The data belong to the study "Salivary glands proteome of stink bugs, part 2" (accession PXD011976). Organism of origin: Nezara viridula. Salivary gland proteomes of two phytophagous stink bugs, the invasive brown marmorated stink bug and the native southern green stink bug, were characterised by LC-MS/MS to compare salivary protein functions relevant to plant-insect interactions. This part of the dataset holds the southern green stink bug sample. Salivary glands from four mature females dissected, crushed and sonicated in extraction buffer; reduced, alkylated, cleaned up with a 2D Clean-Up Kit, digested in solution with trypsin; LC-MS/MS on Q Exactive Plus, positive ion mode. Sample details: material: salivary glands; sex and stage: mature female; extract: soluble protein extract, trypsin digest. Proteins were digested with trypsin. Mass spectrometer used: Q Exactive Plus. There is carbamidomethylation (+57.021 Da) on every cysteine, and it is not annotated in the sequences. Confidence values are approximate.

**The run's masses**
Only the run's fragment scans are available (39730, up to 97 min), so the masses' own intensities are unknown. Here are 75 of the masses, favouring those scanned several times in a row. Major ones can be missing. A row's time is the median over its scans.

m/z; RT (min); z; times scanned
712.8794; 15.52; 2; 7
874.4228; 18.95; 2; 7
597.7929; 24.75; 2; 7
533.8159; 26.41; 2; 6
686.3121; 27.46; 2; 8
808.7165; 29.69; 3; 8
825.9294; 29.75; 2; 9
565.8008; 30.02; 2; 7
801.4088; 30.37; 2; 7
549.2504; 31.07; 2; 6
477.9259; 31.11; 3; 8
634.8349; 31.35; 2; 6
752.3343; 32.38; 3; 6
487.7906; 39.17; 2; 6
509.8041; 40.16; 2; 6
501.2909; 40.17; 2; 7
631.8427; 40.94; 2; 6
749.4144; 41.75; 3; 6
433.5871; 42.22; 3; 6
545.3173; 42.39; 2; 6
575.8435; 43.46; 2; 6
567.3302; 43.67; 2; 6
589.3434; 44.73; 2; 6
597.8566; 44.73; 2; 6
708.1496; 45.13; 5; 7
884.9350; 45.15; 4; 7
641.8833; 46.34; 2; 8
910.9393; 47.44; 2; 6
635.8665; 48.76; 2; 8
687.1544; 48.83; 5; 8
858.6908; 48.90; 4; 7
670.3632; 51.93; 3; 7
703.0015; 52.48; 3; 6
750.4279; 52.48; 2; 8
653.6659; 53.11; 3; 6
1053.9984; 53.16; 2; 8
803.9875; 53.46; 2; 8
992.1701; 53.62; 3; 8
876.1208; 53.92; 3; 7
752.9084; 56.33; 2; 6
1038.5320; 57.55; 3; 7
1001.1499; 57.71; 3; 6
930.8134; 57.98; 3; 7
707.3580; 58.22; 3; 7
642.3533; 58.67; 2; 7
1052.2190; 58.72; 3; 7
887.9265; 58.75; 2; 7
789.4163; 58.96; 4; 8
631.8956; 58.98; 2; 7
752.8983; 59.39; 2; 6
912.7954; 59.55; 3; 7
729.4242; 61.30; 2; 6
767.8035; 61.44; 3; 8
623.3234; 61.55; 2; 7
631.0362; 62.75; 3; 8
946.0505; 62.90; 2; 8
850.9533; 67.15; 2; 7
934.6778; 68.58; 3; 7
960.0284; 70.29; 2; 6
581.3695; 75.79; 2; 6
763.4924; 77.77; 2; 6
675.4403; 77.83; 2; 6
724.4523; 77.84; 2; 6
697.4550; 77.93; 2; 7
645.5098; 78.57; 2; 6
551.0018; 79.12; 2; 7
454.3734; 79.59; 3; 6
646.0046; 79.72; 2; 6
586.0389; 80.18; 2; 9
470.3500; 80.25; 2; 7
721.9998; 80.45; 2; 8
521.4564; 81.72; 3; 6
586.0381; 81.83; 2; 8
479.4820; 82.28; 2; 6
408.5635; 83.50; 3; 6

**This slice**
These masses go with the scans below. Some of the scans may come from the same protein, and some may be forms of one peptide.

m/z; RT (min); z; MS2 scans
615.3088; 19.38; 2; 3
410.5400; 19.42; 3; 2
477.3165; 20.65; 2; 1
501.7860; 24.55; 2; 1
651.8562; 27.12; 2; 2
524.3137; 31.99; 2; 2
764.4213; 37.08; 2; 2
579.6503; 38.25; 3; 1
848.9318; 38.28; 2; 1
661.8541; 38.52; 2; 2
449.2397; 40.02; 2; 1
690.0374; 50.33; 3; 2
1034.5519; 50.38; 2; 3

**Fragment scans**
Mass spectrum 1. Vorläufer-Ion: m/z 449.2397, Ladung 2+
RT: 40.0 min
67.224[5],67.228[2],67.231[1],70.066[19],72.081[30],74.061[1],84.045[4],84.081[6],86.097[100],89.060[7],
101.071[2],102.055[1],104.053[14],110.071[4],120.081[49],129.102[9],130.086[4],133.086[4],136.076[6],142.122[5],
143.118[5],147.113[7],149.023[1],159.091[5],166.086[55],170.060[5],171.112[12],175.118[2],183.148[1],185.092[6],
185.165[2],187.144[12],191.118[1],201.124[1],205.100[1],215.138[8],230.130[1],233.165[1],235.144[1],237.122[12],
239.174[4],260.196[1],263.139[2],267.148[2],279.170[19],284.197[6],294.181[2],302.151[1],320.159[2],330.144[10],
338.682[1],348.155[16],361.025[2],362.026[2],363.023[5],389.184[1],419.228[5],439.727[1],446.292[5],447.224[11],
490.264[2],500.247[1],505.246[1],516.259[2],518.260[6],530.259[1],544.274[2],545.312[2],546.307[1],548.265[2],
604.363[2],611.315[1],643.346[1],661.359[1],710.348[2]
Suggested sequence: no confident match

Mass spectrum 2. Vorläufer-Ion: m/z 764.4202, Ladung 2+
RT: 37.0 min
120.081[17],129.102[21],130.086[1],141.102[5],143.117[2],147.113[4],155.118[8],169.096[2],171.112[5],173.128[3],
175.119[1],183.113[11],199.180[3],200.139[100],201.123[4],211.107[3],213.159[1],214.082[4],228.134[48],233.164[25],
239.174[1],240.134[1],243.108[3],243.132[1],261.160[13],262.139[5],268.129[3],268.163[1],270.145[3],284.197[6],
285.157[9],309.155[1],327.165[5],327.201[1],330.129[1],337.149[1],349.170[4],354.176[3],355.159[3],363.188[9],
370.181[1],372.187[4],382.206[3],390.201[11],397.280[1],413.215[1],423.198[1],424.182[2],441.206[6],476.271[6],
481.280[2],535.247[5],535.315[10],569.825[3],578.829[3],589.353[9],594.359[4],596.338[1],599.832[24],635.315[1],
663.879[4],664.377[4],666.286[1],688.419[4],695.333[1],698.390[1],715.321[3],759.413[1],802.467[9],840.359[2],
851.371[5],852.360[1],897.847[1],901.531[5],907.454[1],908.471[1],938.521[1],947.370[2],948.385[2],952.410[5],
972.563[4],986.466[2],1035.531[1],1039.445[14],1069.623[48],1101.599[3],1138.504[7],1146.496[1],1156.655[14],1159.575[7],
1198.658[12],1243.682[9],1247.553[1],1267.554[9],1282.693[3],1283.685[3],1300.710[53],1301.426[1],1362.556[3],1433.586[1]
Suggested sequence: NIGSSPAVNVLLTDK (99%)
Source protein: Translocon-associated protein subunit beta (NEZAVI_LOCUS15400, A0A9P0MUL6)
Fragment ions:
147.113 → y1
262.139 → y2
363.188 → y3
476.271 → y4
589.353 → y5
688.419 → y6
802.467 → y7
901.531 → y8
972.563 → y9
1069.623 → y10
535.315 → y10^2
1156.655 → y11
578.829 → y11^2
1243.682 → y12
1300.710 → y13
228.134 → b2
285.157 → b3
372.187 → b4
129.102 → y1-H2O
130.086 → y1-NH3
569.825 → y11-H2O^2
1282.693 → y13-H2O
1283.685 → y13-NH3
698.390 → y14-H2O^2
211.107 → b2-NH3
268.129 → b3-NH3
354.176 → b4-H2O
355.159 → b4-NH3
441.206 → b5-H2O
200.139 → a2
141.102 → internal-PA-CO
143.117 → internal-IG-CO
169.096 → internal-PA
171.112 → internal-IG
213.159 → internal-VL
268.163 → internal-PAV
327.201 → internal-NVL
382.206 → internal-PAVN
594.359 → internal-PAVNVL

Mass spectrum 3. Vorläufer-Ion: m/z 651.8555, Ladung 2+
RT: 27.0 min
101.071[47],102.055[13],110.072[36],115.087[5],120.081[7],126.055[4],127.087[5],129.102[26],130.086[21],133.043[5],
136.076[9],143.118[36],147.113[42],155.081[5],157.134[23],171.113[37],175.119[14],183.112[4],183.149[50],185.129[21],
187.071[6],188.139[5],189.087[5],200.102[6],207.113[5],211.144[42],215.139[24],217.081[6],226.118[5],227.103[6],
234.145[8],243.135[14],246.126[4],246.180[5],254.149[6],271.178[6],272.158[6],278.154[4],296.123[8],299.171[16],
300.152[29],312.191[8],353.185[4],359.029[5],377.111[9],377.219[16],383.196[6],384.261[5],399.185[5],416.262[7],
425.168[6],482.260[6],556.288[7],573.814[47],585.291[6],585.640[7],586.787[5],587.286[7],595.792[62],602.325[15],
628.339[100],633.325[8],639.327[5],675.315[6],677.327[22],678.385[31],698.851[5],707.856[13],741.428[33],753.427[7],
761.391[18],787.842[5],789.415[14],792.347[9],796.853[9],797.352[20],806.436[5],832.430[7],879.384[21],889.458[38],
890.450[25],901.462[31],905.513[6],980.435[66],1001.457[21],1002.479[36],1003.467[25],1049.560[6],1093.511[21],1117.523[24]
Suggested sequence: VGPGSVQPVTFSK (98%)
Source protein: Ribosomal RNA-processing protein 42 (NEZAVI_LOCUS14999, A0A9P0HTP6)
Fragment ions:
147.113 → y1
234.145 → y2
482.260 → y4
678.385 → y6
806.436 → y7
905.513 → y8
1049.560 → y10
573.814 → y11^2
602.325 → y12^2
254.149 → b3
130.086 → y1-NH3
789.415 → y7-NH3
129.102 → a2
101.071 → imm. Q
120.081 → imm. F

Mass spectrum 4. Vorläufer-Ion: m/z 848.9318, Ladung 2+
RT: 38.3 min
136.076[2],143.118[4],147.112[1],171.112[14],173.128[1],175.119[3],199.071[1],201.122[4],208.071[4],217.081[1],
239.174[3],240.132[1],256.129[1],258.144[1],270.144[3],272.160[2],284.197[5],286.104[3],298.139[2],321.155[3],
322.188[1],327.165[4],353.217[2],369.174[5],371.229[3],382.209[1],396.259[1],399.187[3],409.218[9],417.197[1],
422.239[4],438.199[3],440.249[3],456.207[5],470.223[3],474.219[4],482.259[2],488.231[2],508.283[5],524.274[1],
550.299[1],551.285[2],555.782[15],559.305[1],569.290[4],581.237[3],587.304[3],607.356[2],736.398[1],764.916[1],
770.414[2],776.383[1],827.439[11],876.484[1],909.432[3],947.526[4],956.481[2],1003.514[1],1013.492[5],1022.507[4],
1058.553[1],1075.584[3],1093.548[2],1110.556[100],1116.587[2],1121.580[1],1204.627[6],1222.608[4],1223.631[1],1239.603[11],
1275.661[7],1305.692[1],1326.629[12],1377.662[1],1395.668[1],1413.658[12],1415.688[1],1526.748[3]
Suggested sequence: VALSSEPGEGYVVSFR (99%)
Source protein: Translocon-associated protein subunit beta (NEZAVI_LOCUS15400, A0A9P0MUL6)
Fragment ions:
175.119 → y1
322.188 → y2
409.218 → y3
508.283 → y4
607.356 → y5
770.414 → y6
827.439 → y7
956.481 → y8
1110.556 → y10
555.782 → y10^2
1239.603 → y11
1326.629 → y12
1413.658 → y13
1526.748 → y14
171.112 → b2
284.197 → b3
371.229 → b4
587.304 → b6
353.217 → b4-H2O
440.249 → b5-H2O
569.290 → b6-H2O
909.432 → b10-H2O
143.118 → a2
559.305 → a6
173.128 → internal-LS-CO
199.071 → internal-SE-H2O
201.122 → internal-LS
217.081 → internal-SE
272.160 → internal-ALS
417.197 → internal-LSSE
136.076 → imm. Y

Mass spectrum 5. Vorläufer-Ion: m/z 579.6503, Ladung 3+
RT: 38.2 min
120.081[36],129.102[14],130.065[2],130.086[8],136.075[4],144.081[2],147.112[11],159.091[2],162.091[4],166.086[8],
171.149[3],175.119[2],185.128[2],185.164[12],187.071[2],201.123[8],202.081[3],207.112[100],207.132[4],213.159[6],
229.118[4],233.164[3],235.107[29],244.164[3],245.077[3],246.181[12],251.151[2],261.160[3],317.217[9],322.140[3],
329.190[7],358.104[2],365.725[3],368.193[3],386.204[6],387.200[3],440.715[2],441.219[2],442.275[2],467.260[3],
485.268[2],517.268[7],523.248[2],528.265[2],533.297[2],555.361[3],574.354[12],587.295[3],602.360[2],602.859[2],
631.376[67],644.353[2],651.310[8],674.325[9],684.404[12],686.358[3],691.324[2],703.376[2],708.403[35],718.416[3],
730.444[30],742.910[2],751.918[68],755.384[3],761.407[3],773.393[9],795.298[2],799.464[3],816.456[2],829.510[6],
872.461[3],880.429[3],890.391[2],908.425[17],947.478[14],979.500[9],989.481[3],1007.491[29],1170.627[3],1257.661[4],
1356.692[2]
Suggested sequence: SFSPDRFAVVGGSLAVK (99%)
Source protein: Translocon-associated protein subunit beta (NEZAVI_LOCUS15400, A0A9P0MUL6)
Fragment ions:
147.112 → y1
246.181 → y2
317.217 → y3
574.354 → y6
631.376 → y7
730.444 → y8
365.725 → y8^2
829.510 → y9
602.360 → y12^2
708.403 → y14^2
751.918 → y15^2
235.107 → b2
322.140 → b3
908.425 → b8
1007.491 → b9
129.102 → y1-H2O
130.086 → y1-NH3
742.910 → y15-H2O^2
989.481 → b9-H2O
207.112 → a2
880.429 → a8
979.500 → a9
185.128 → internal-LA
201.123 → internal-SL
202.081 → internal-GGS
587.295 → internal-PDRFA
686.358 → internal-PDRFAV
120.081 → imm. F
602.859 → y12^2 M+1

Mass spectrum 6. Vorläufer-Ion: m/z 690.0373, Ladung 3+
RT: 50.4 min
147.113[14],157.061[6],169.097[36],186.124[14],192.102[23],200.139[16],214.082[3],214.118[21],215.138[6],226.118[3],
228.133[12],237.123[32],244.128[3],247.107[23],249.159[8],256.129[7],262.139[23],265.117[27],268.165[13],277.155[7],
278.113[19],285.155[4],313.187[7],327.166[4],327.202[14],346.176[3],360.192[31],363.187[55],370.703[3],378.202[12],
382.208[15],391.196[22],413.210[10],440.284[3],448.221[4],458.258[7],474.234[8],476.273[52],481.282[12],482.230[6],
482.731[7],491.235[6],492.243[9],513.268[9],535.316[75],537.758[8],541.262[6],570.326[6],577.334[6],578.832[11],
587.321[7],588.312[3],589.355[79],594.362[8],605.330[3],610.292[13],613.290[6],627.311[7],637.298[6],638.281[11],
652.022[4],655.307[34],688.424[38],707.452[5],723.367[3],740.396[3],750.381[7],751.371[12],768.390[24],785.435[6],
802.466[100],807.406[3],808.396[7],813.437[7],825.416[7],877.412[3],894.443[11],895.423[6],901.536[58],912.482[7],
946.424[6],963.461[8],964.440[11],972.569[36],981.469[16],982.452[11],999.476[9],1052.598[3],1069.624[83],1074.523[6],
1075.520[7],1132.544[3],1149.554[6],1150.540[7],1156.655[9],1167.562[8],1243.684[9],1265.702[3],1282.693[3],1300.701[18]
Against scan 2, the neutral mass is about 540.26 Da heavier. The peaks in common include scan 2's y8, y9, y10, y10^2, y11, y11^2, y12 and y13. Moved by the same mass: that scan's b2 to 768.390 (b6 here), b3 to 825.416 (b7 here).
Suggested sequence: YTLYNIGSSPAVNVLLTDK (99%)
Source protein: Translocon-associated protein subunit beta (NEZAVI_LOCUS15400, A0A9P0MUL6)
Fragment ions:
147.113 → y1
262.139 → y2
363.187 → y3
476.273 → y4
589.355 → y5
688.424 → y6
802.466 → y7
901.536 → y8
972.569 → y9
1069.624 → y10
535.316 → y10^2
1156.655 → y11
578.832 → y11^2
1243.684 → y12
1300.701 → y13
265.117 → b2
378.202 → b3
541.262 → b4
655.307 → b5
768.390 → b6
825.416 → b7
999.476 → b9
1167.562 → b11
244.128 → y2-H2O
458.258 → y4-H2O
785.435 → y7-NH3
1052.598 → y10-NH3
1282.693 → y13-H2O
247.107 → b2-H2O
360.192 → b3-H2O
637.298 → b5-H2O
638.281 → b5-NH3
750.381 → b6-H2O
751.371 → b6-NH3
807.406 → b7-H2O
895.423 → b8-NH3
981.469 → b9-H2O
982.452 → b9-NH3
1149.554 → b11-H2O
1150.540 → b11-NH3
237.123 → a2
513.268 → a4
627.311 → a5
740.396 → a6
169.097 → internal-PA
186.124 → internal-VN-CO
200.139 → internal-NI-CO
214.118 → internal-VN
215.138 → internal-TL
228.133 → internal-NI
249.159 → internal-LY-CO
256.129 → internal-SPA
268.165 → internal-PAV
277.155 → internal-LY
278.113 → internal-YN
285.155 → internal-NIG
313.187 → internal-VNV
327.202 → internal-NVL
382.208 → internal-PAVN
391.196 → internal-LYN
440.284 → internal-NVLL
448.221 → internal-YNIG
492.243 → internal-TLYN
594.362 → internal-PAVNVL

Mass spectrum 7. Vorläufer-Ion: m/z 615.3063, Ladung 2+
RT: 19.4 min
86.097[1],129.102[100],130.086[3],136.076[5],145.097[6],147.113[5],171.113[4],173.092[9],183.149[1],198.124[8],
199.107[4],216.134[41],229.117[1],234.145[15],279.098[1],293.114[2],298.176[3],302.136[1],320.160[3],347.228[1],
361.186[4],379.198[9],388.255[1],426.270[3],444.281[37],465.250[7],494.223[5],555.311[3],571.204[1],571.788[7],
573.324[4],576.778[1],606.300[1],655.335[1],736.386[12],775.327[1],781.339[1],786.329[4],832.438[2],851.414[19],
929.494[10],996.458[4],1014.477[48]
Suggested sequence: SKYDYEPLSK (99%)
Source protein: Translocon-associated protein subunit beta (NEZAVI_LOCUS15400, A0A9P0MUL6)
Fragment ions:
147.113 → y1
234.145 → y2
347.228 → y3
444.281 → y4
573.324 → y5
736.386 → y6
851.414 → y7
1014.477 → y8
571.788 → y9^2
216.134 → b2
379.198 → b3
494.223 → b4
786.329 → b6
996.458 → b8
129.102 → y1-H2O
130.086 → y1-NH3
426.270 → y4-H2O
555.311 → y5-H2O
198.124 → b2-H2O
199.107 → b2-NH3
361.186 → b3-H2O
606.300 → parent-H2O^2
279.098 → internal-YD
293.114 → internal-YE
298.176 → internal-PLS
571.204 → internal-YDYE
86.097 → imm. L/I
136.076 → imm. Y

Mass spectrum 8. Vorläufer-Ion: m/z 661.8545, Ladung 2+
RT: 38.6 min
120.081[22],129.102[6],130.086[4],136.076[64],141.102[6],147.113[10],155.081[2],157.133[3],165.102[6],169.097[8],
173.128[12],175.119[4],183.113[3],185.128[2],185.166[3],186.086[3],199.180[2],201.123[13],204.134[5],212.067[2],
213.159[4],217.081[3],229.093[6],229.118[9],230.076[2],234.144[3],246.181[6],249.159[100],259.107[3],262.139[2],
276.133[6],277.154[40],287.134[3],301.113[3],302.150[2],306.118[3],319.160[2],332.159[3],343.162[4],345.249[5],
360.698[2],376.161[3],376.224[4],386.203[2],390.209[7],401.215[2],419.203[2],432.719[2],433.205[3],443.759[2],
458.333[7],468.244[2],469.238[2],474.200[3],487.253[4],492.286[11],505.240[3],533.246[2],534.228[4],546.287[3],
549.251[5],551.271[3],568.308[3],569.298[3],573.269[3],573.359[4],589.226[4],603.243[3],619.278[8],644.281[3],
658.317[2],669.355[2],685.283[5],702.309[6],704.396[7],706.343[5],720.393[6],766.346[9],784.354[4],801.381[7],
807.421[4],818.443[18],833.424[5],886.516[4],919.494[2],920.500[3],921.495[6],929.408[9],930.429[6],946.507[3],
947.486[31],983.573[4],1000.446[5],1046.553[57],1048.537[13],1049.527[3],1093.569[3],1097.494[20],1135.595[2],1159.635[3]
Suggested sequence: YIVENMDLVVK (99%)
Source protein: Translocon-associated protein subunit beta (NEZAVI_LOCUS15400, A0A9P0MUL6)
Fragment ions:
147.113 → y1
246.181 → y2
345.249 → y3
458.333 → y4
573.359 → y5
704.396 → y6
818.443 → y7
947.486 → y8
1046.553 → y9
1159.635 → y10
277.154 → b2
376.224 → b3
129.102 → y1-H2O
130.086 → y1-NH3
401.215 → y7-NH3^2
487.253 → b4-H2O
249.159 → a2
185.166 → internal-IV-CO
213.159 → internal-IV
229.118 → internal-VE
343.162 → internal-VEN
474.200 → internal-VENM
136.076 → imm. Y
Probable co-eluting peptide: TVTNAVVTVPAYFNDSQR [z=3] - y1 175.119, b2 201.123, y3 390.209, y4 505.240, y5 619.278, y6 766.346, y7 929.408, y8 1000.446, y9 1097.494

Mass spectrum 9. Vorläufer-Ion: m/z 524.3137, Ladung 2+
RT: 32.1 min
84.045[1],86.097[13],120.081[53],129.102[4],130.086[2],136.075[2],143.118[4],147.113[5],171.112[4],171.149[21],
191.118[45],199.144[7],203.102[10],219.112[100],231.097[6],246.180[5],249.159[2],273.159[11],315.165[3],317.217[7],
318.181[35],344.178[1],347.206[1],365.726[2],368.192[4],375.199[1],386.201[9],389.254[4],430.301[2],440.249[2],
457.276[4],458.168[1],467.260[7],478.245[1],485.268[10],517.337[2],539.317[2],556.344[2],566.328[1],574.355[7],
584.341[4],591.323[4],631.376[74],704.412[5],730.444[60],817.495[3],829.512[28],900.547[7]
Compared with scan 5, this peptide measures about 689.32 Da lighter. Shared peaks include scan 5's y1, y2, y3, y6, y7, y8, y8^2 and y9. Shifted by that mass: scan 5's b8 to 219.112 (b2 here), b9 to 318.181 (b3 here).
Suggested sequence: FAVVGGSLAVK (99%)
Source protein: Translocon-associated protein subunit beta (NEZAVI_LOCUS15400, A0A9P0MUL6)
Fragment ions:
147.113 → y1
246.180 → y2
317.217 → y3
430.301 → y4
517.337 → y5
574.355 → y6
631.376 → y7
730.444 → y8
365.726 → y8^2
829.512 → y9
900.547 → y10
219.112 → b2
318.181 → b3
129.102 → y1-H2O
130.086 → y1-NH3
556.344 → y6-H2O
191.118 → a2
143.118 → internal-AV-CO
171.112 → internal-AV
171.149 → internal-VV-CO
199.144 → internal-VV
315.165 → internal-GGSL
86.097 → imm. L/I
120.081 → imm. F
Probable co-eluting peptide: TEIIIMATR [z=2] - b2 231.097, b3 344.178, y3 347.206, y4 478.245, y5 591.323, y6 704.412, y7 817.495

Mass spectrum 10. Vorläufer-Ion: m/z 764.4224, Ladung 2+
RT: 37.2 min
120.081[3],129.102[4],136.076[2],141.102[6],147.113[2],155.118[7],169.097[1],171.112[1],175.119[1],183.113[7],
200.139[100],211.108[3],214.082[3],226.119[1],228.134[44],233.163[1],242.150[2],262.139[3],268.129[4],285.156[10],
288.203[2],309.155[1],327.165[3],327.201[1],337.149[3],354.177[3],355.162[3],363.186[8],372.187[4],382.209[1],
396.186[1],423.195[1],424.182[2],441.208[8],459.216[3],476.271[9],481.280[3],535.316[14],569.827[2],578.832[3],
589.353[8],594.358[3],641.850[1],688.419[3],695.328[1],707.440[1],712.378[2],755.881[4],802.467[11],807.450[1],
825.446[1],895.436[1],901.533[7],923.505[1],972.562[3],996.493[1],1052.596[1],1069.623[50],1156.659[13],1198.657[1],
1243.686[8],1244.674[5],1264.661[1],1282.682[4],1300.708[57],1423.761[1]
Same precursor as scan 2 and at about the same time. The peaks in common include scan 2's y8, y9, y10, y10^2, y11, y11^2, y12 and y13.
Suggested sequence: NIGSSPAVNVLLTDK (99%)
Source protein: Translocon-associated protein subunit beta (NEZAVI_LOCUS15400, A0A9P0MUL6)
Fragment ions:
147.113 → y1
262.139 → y2
363.186 → y3
476.271 → y4
589.353 → y5
688.419 → y6
802.467 → y7
901.533 → y8
972.562 → y9
1069.623 → y10
535.316 → y10^2
1156.659 → y11
578.832 → y11^2
1243.686 → y12
1300.708 → y13
228.134 → b2
285.156 → b3
372.187 → b4
459.216 → b5
129.102 → y1-H2O
1052.596 → y10-NH3
569.827 → y11-H2O^2
641.850 → y13-H2O^2
211.108 → b2-NH3
268.129 → b3-NH3
354.177 → b4-H2O
355.162 → b4-NH3
441.208 → b5-H2O
200.139 → a2
141.102 → internal-PA-CO
169.097 → internal-PA
171.112 → internal-IG
327.201 → internal-NVL
382.209 → internal-PAVN
594.358 → internal-PAVNVL

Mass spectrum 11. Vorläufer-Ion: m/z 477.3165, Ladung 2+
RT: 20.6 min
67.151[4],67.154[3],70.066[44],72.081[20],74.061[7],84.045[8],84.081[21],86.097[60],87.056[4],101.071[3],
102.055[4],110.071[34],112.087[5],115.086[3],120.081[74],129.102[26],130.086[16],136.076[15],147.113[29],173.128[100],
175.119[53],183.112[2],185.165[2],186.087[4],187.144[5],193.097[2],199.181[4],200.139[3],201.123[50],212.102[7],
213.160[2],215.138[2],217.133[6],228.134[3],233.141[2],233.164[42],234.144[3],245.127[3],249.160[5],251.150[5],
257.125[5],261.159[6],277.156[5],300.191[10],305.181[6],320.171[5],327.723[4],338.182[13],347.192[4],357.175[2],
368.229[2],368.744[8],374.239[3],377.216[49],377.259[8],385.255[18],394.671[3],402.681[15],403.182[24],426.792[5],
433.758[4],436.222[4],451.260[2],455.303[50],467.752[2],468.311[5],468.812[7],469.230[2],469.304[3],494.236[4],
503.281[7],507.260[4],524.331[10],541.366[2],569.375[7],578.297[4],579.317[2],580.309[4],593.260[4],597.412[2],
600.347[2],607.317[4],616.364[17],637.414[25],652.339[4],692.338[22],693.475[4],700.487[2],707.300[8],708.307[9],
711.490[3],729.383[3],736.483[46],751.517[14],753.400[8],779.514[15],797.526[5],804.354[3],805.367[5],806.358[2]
Suggested sequence: TVVLRPIR (99%)
Source protein: Translocon-associated protein subunit beta (NEZAVI_LOCUS15400, A0A9P0MUL6)
Fragment ions:
175.119 → y1
385.255 → y3
327.723 → y5^2
377.259 → y6^2
426.792 → y7^2
201.123 → b2
300.191 → b3
569.375 → b5
779.514 → b7
368.229 → y3-NH3
524.331 → y4-NH3
637.414 → y5-NH3
736.483 → y6-NH3
368.744 → y6-NH3^2
183.112 → b2-H2O
74.061 → a1
173.128 → a2
751.517 → a7
468.311 → parent-H2O^2
185.165 → internal-VL-CO
213.160 → internal-VL
70.066 → imm. P
72.081 → imm. V
86.097 → imm. L/I
112.087 → imm. R-NH3

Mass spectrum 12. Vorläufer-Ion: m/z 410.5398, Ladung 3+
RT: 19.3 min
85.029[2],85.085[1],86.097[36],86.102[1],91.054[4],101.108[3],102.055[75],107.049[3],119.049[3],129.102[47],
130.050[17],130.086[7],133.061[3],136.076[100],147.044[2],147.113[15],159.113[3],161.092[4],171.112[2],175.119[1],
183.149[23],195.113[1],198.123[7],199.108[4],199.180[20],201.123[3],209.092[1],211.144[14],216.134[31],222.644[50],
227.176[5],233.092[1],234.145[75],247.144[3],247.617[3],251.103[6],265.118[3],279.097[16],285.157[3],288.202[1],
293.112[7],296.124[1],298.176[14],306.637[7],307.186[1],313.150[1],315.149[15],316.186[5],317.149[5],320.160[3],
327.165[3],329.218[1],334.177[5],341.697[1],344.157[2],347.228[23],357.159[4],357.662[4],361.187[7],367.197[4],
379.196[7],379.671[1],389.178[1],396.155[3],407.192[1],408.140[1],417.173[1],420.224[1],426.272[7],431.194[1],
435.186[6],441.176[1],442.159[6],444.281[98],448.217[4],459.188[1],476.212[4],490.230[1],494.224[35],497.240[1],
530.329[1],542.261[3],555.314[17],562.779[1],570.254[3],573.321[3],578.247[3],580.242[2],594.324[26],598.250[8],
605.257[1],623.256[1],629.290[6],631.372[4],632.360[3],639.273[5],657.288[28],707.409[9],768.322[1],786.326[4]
Same neutral mass as scan 7, in a different charge state and at about the same time. Shared peaks include that scan's b3, b4, b6, y1, y2, y3, y4 and y5.
Suggested sequence: SKYDYEPLSK (99%)
Source protein: Translocon-associated protein subunit beta (NEZAVI_LOCUS15400, A0A9P0MUL6)
Fragment ions:
147.113 → y1
234.145 → y2
347.228 → y3
444.281 → y4
222.644 → y4^2
573.321 → y5
216.134 → b2
379.196 → b3
494.224 → b4
247.617 → b4^2
657.288 → b5
786.326 → b6
129.102 → y1-H2O
130.086 → y1-NH3
329.218 → y3-H2O
426.272 → y4-H2O
555.314 → y5-H2O
562.779 → y9-H2O^2
198.123 → b2-H2O
199.108 → b2-NH3
361.187 → b3-H2O
476.212 → b4-H2O
639.273 → b5-H2O
768.322 → b6-H2O
629.290 → a5
183.149 → internal-PL-CO
201.123 → internal-LS
211.144 → internal-PL
251.103 → internal-YD-CO
265.118 → internal-YE-CO
279.097 → internal-YD
293.112 → internal-YE
298.176 → internal-PLS
407.192 → internal-KYD
408.140 → internal-DYE
442.159 → internal-YDY
570.254 → internal-KYDY
86.097 → imm. L/I
101.108 → imm. K
102.055 → imm. E
136.076 → imm. Y

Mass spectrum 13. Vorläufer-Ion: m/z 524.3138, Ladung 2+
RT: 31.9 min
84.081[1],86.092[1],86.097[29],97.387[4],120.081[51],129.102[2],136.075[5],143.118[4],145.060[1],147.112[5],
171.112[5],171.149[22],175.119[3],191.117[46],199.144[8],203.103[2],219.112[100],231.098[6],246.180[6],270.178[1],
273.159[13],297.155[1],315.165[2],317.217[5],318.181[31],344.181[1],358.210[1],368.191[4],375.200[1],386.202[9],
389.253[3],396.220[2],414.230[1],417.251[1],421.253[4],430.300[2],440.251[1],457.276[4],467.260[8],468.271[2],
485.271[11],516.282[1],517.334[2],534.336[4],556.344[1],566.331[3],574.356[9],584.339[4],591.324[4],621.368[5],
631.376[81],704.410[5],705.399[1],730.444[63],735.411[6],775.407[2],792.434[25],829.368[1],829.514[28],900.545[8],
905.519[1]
The same precursor as scan 9 and at about the same time. Shared peaks include that scan's y3, y4, y5, y6, y7, y8, y9 and y10.
Suggested sequence: FAVVGGSLAVK (99%)
Source protein: Translocon-associated protein subunit beta (NEZAVI_LOCUS15400, A0A9P0MUL6)
Fragment ions:
147.112 → y1
246.180 → y2
317.217 → y3
430.300 → y4
517.334 → y5
574.356 → y6
631.376 → y7
730.444 → y8
829.514 → y9
900.545 → y10
219.112 → b2
318.181 → b3
417.251 → b4
129.102 → y1-H2O
556.344 → y6-H2O
191.117 → a2
389.253 → a4
143.118 → internal-AV-CO
145.060 → internal-GS
171.112 → internal-AV
171.149 → internal-VV-CO
199.144 → internal-VV
270.178 → internal-AVV
315.165 → internal-GGSL
84.081 → imm. K-NH3
86.097 → imm. L/I
120.081 → imm. F

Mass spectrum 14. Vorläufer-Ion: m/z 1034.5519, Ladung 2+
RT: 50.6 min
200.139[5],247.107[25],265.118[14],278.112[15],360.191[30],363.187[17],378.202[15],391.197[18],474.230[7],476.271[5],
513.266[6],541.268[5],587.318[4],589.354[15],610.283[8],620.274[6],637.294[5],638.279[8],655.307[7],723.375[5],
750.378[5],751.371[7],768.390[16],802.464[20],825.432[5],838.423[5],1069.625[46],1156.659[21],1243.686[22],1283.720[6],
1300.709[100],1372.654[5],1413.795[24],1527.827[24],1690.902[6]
Same neutral mass as scan 6, in a different charge state and at about the same time. The peaks in common include that scan's y3, y4, y5, y7, y10, y11, y12 and y13.
Suggested sequence: YTLYNIGSSPAVNVLLTDK (99%)
Source protein: Translocon-associated protein subunit beta (NEZAVI_LOCUS15400, A0A9P0MUL6)
Fragment ions:
363.187 → y3
476.271 → y4
589.354 → y5
802.464 → y7
1069.625 → y10
1156.659 → y11
1243.686 → y12
1300.709 → y13
1413.795 → y14
1527.827 → y15
1690.902 → y16
265.118 → b2
378.202 → b3
541.268 → b4
655.307 → b5
768.390 → b6
247.107 → b2-H2O
360.191 → b3-H2O
637.294 → b5-H2O
638.279 → b5-NH3
750.378 → b6-H2O
751.371 → b6-NH3
513.266 → a4
278.112 → internal-YN
391.197 → internal-LYN

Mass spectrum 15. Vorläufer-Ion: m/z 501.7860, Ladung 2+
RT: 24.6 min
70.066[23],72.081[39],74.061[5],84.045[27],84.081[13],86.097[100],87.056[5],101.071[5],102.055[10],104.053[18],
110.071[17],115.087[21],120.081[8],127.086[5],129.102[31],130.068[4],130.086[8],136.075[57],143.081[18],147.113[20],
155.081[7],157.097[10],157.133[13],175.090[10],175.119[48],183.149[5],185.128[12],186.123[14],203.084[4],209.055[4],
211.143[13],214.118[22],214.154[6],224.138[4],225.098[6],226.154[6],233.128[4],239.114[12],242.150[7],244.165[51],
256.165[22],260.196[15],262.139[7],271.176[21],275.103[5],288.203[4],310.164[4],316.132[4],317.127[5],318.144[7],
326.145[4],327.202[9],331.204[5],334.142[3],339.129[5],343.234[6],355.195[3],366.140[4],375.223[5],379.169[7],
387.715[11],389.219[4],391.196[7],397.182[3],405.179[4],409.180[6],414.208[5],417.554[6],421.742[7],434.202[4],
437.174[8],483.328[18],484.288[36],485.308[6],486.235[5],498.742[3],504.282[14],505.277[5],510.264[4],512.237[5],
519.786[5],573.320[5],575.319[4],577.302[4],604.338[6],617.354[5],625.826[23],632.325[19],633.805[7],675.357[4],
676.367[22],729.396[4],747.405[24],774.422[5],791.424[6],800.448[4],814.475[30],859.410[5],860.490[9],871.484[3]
Suggested sequence: AALATTMVPK (99%)
Source protein: Ribosomal RNA-processing protein 42 (NEZAVI_LOCUS14999, A0A9P0HTP6)
Fragment ions:
147.113 → y1
244.165 → y2
343.234 → y3
575.319 → y5
676.367 → y6
747.405 → y7
860.490 → y8
143.081 → b2
256.165 → b3
327.202 → b4
129.102 → y1-H2O
130.086 → y1-NH3
226.154 → y2-H2O
729.396 → y7-H2O
421.742 → y8-H2O^2
115.087 → a2
316.132 → internal-TTM-H2O
334.142 → internal-TTM
405.179 → internal-ATTM
70.066 → imm. P
72.081 → imm. V
74.061 → imm. T
84.081 → imm. K-NH3
86.097 → imm. L/I
104.053 → imm. M

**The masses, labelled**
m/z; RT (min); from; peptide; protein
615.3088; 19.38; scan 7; SKYDYEPLSK; Translocon-associated protein subunit beta (A0A9P0MUL6)
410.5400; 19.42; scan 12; SKYDYEPLSK; Translocon-associated protein subunit beta (A0A9P0MUL6)
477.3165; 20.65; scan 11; TVVLRPIR; Translocon-associated protein subunit beta (A0A9P0MUL6)
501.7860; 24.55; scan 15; AALATTMVPK; Ribosomal RNA-processing protein 42 (A0A9P0HTP6)
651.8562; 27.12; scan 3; VGPGSVQPVTFSK; Ribosomal RNA-processing protein 42 (A0A9P0HTP6)
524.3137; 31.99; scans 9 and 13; FAVVGGSLAVK; Translocon-associated protein subunit beta (A0A9P0MUL6)
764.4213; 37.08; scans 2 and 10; NIGSSPAVNVLLTDK; Translocon-associated protein subunit beta (A0A9P0MUL6)
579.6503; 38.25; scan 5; SFSPDRFAVVGGSLAVK; Translocon-associated protein subunit beta (A0A9P0MUL6)
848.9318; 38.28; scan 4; VALSSEPGEGYVVSFR; Translocon-associated protein subunit beta (A0A9P0MUL6)
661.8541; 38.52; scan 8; YIVENMDLVVK; Translocon-associated protein subunit beta (A0A9P0MUL6)
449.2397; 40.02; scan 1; unassigned; -
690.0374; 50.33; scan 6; YTLYNIGSSPAVNVLLTDK; Translocon-associated protein subunit beta (A0A9P0MUL6)
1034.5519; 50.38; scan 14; YTLYNIGSSPAVNVLLTDK; Translocon-associated protein subunit beta (A0A9P0MUL6)

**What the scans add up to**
- Scans 2, 4, 5, 6, 7, 8, 9, 10, 11, 12, 13 and 14: 8 peptides of Translocon-associated protein subunit beta (NEZAVI_LOCUS15400, A0A9P0MUL6). These scans cover residues 39-85, 98-105, 129-144 and 180-189 of its 205 residues.
- Scans 3 and 15: 2 peptides of Ribosomal RNA-processing protein 42 (NEZAVI_LOCUS14999, A0A9P0HTP6). These scans cover residues 153-162 and 237-249 of its 285 residues.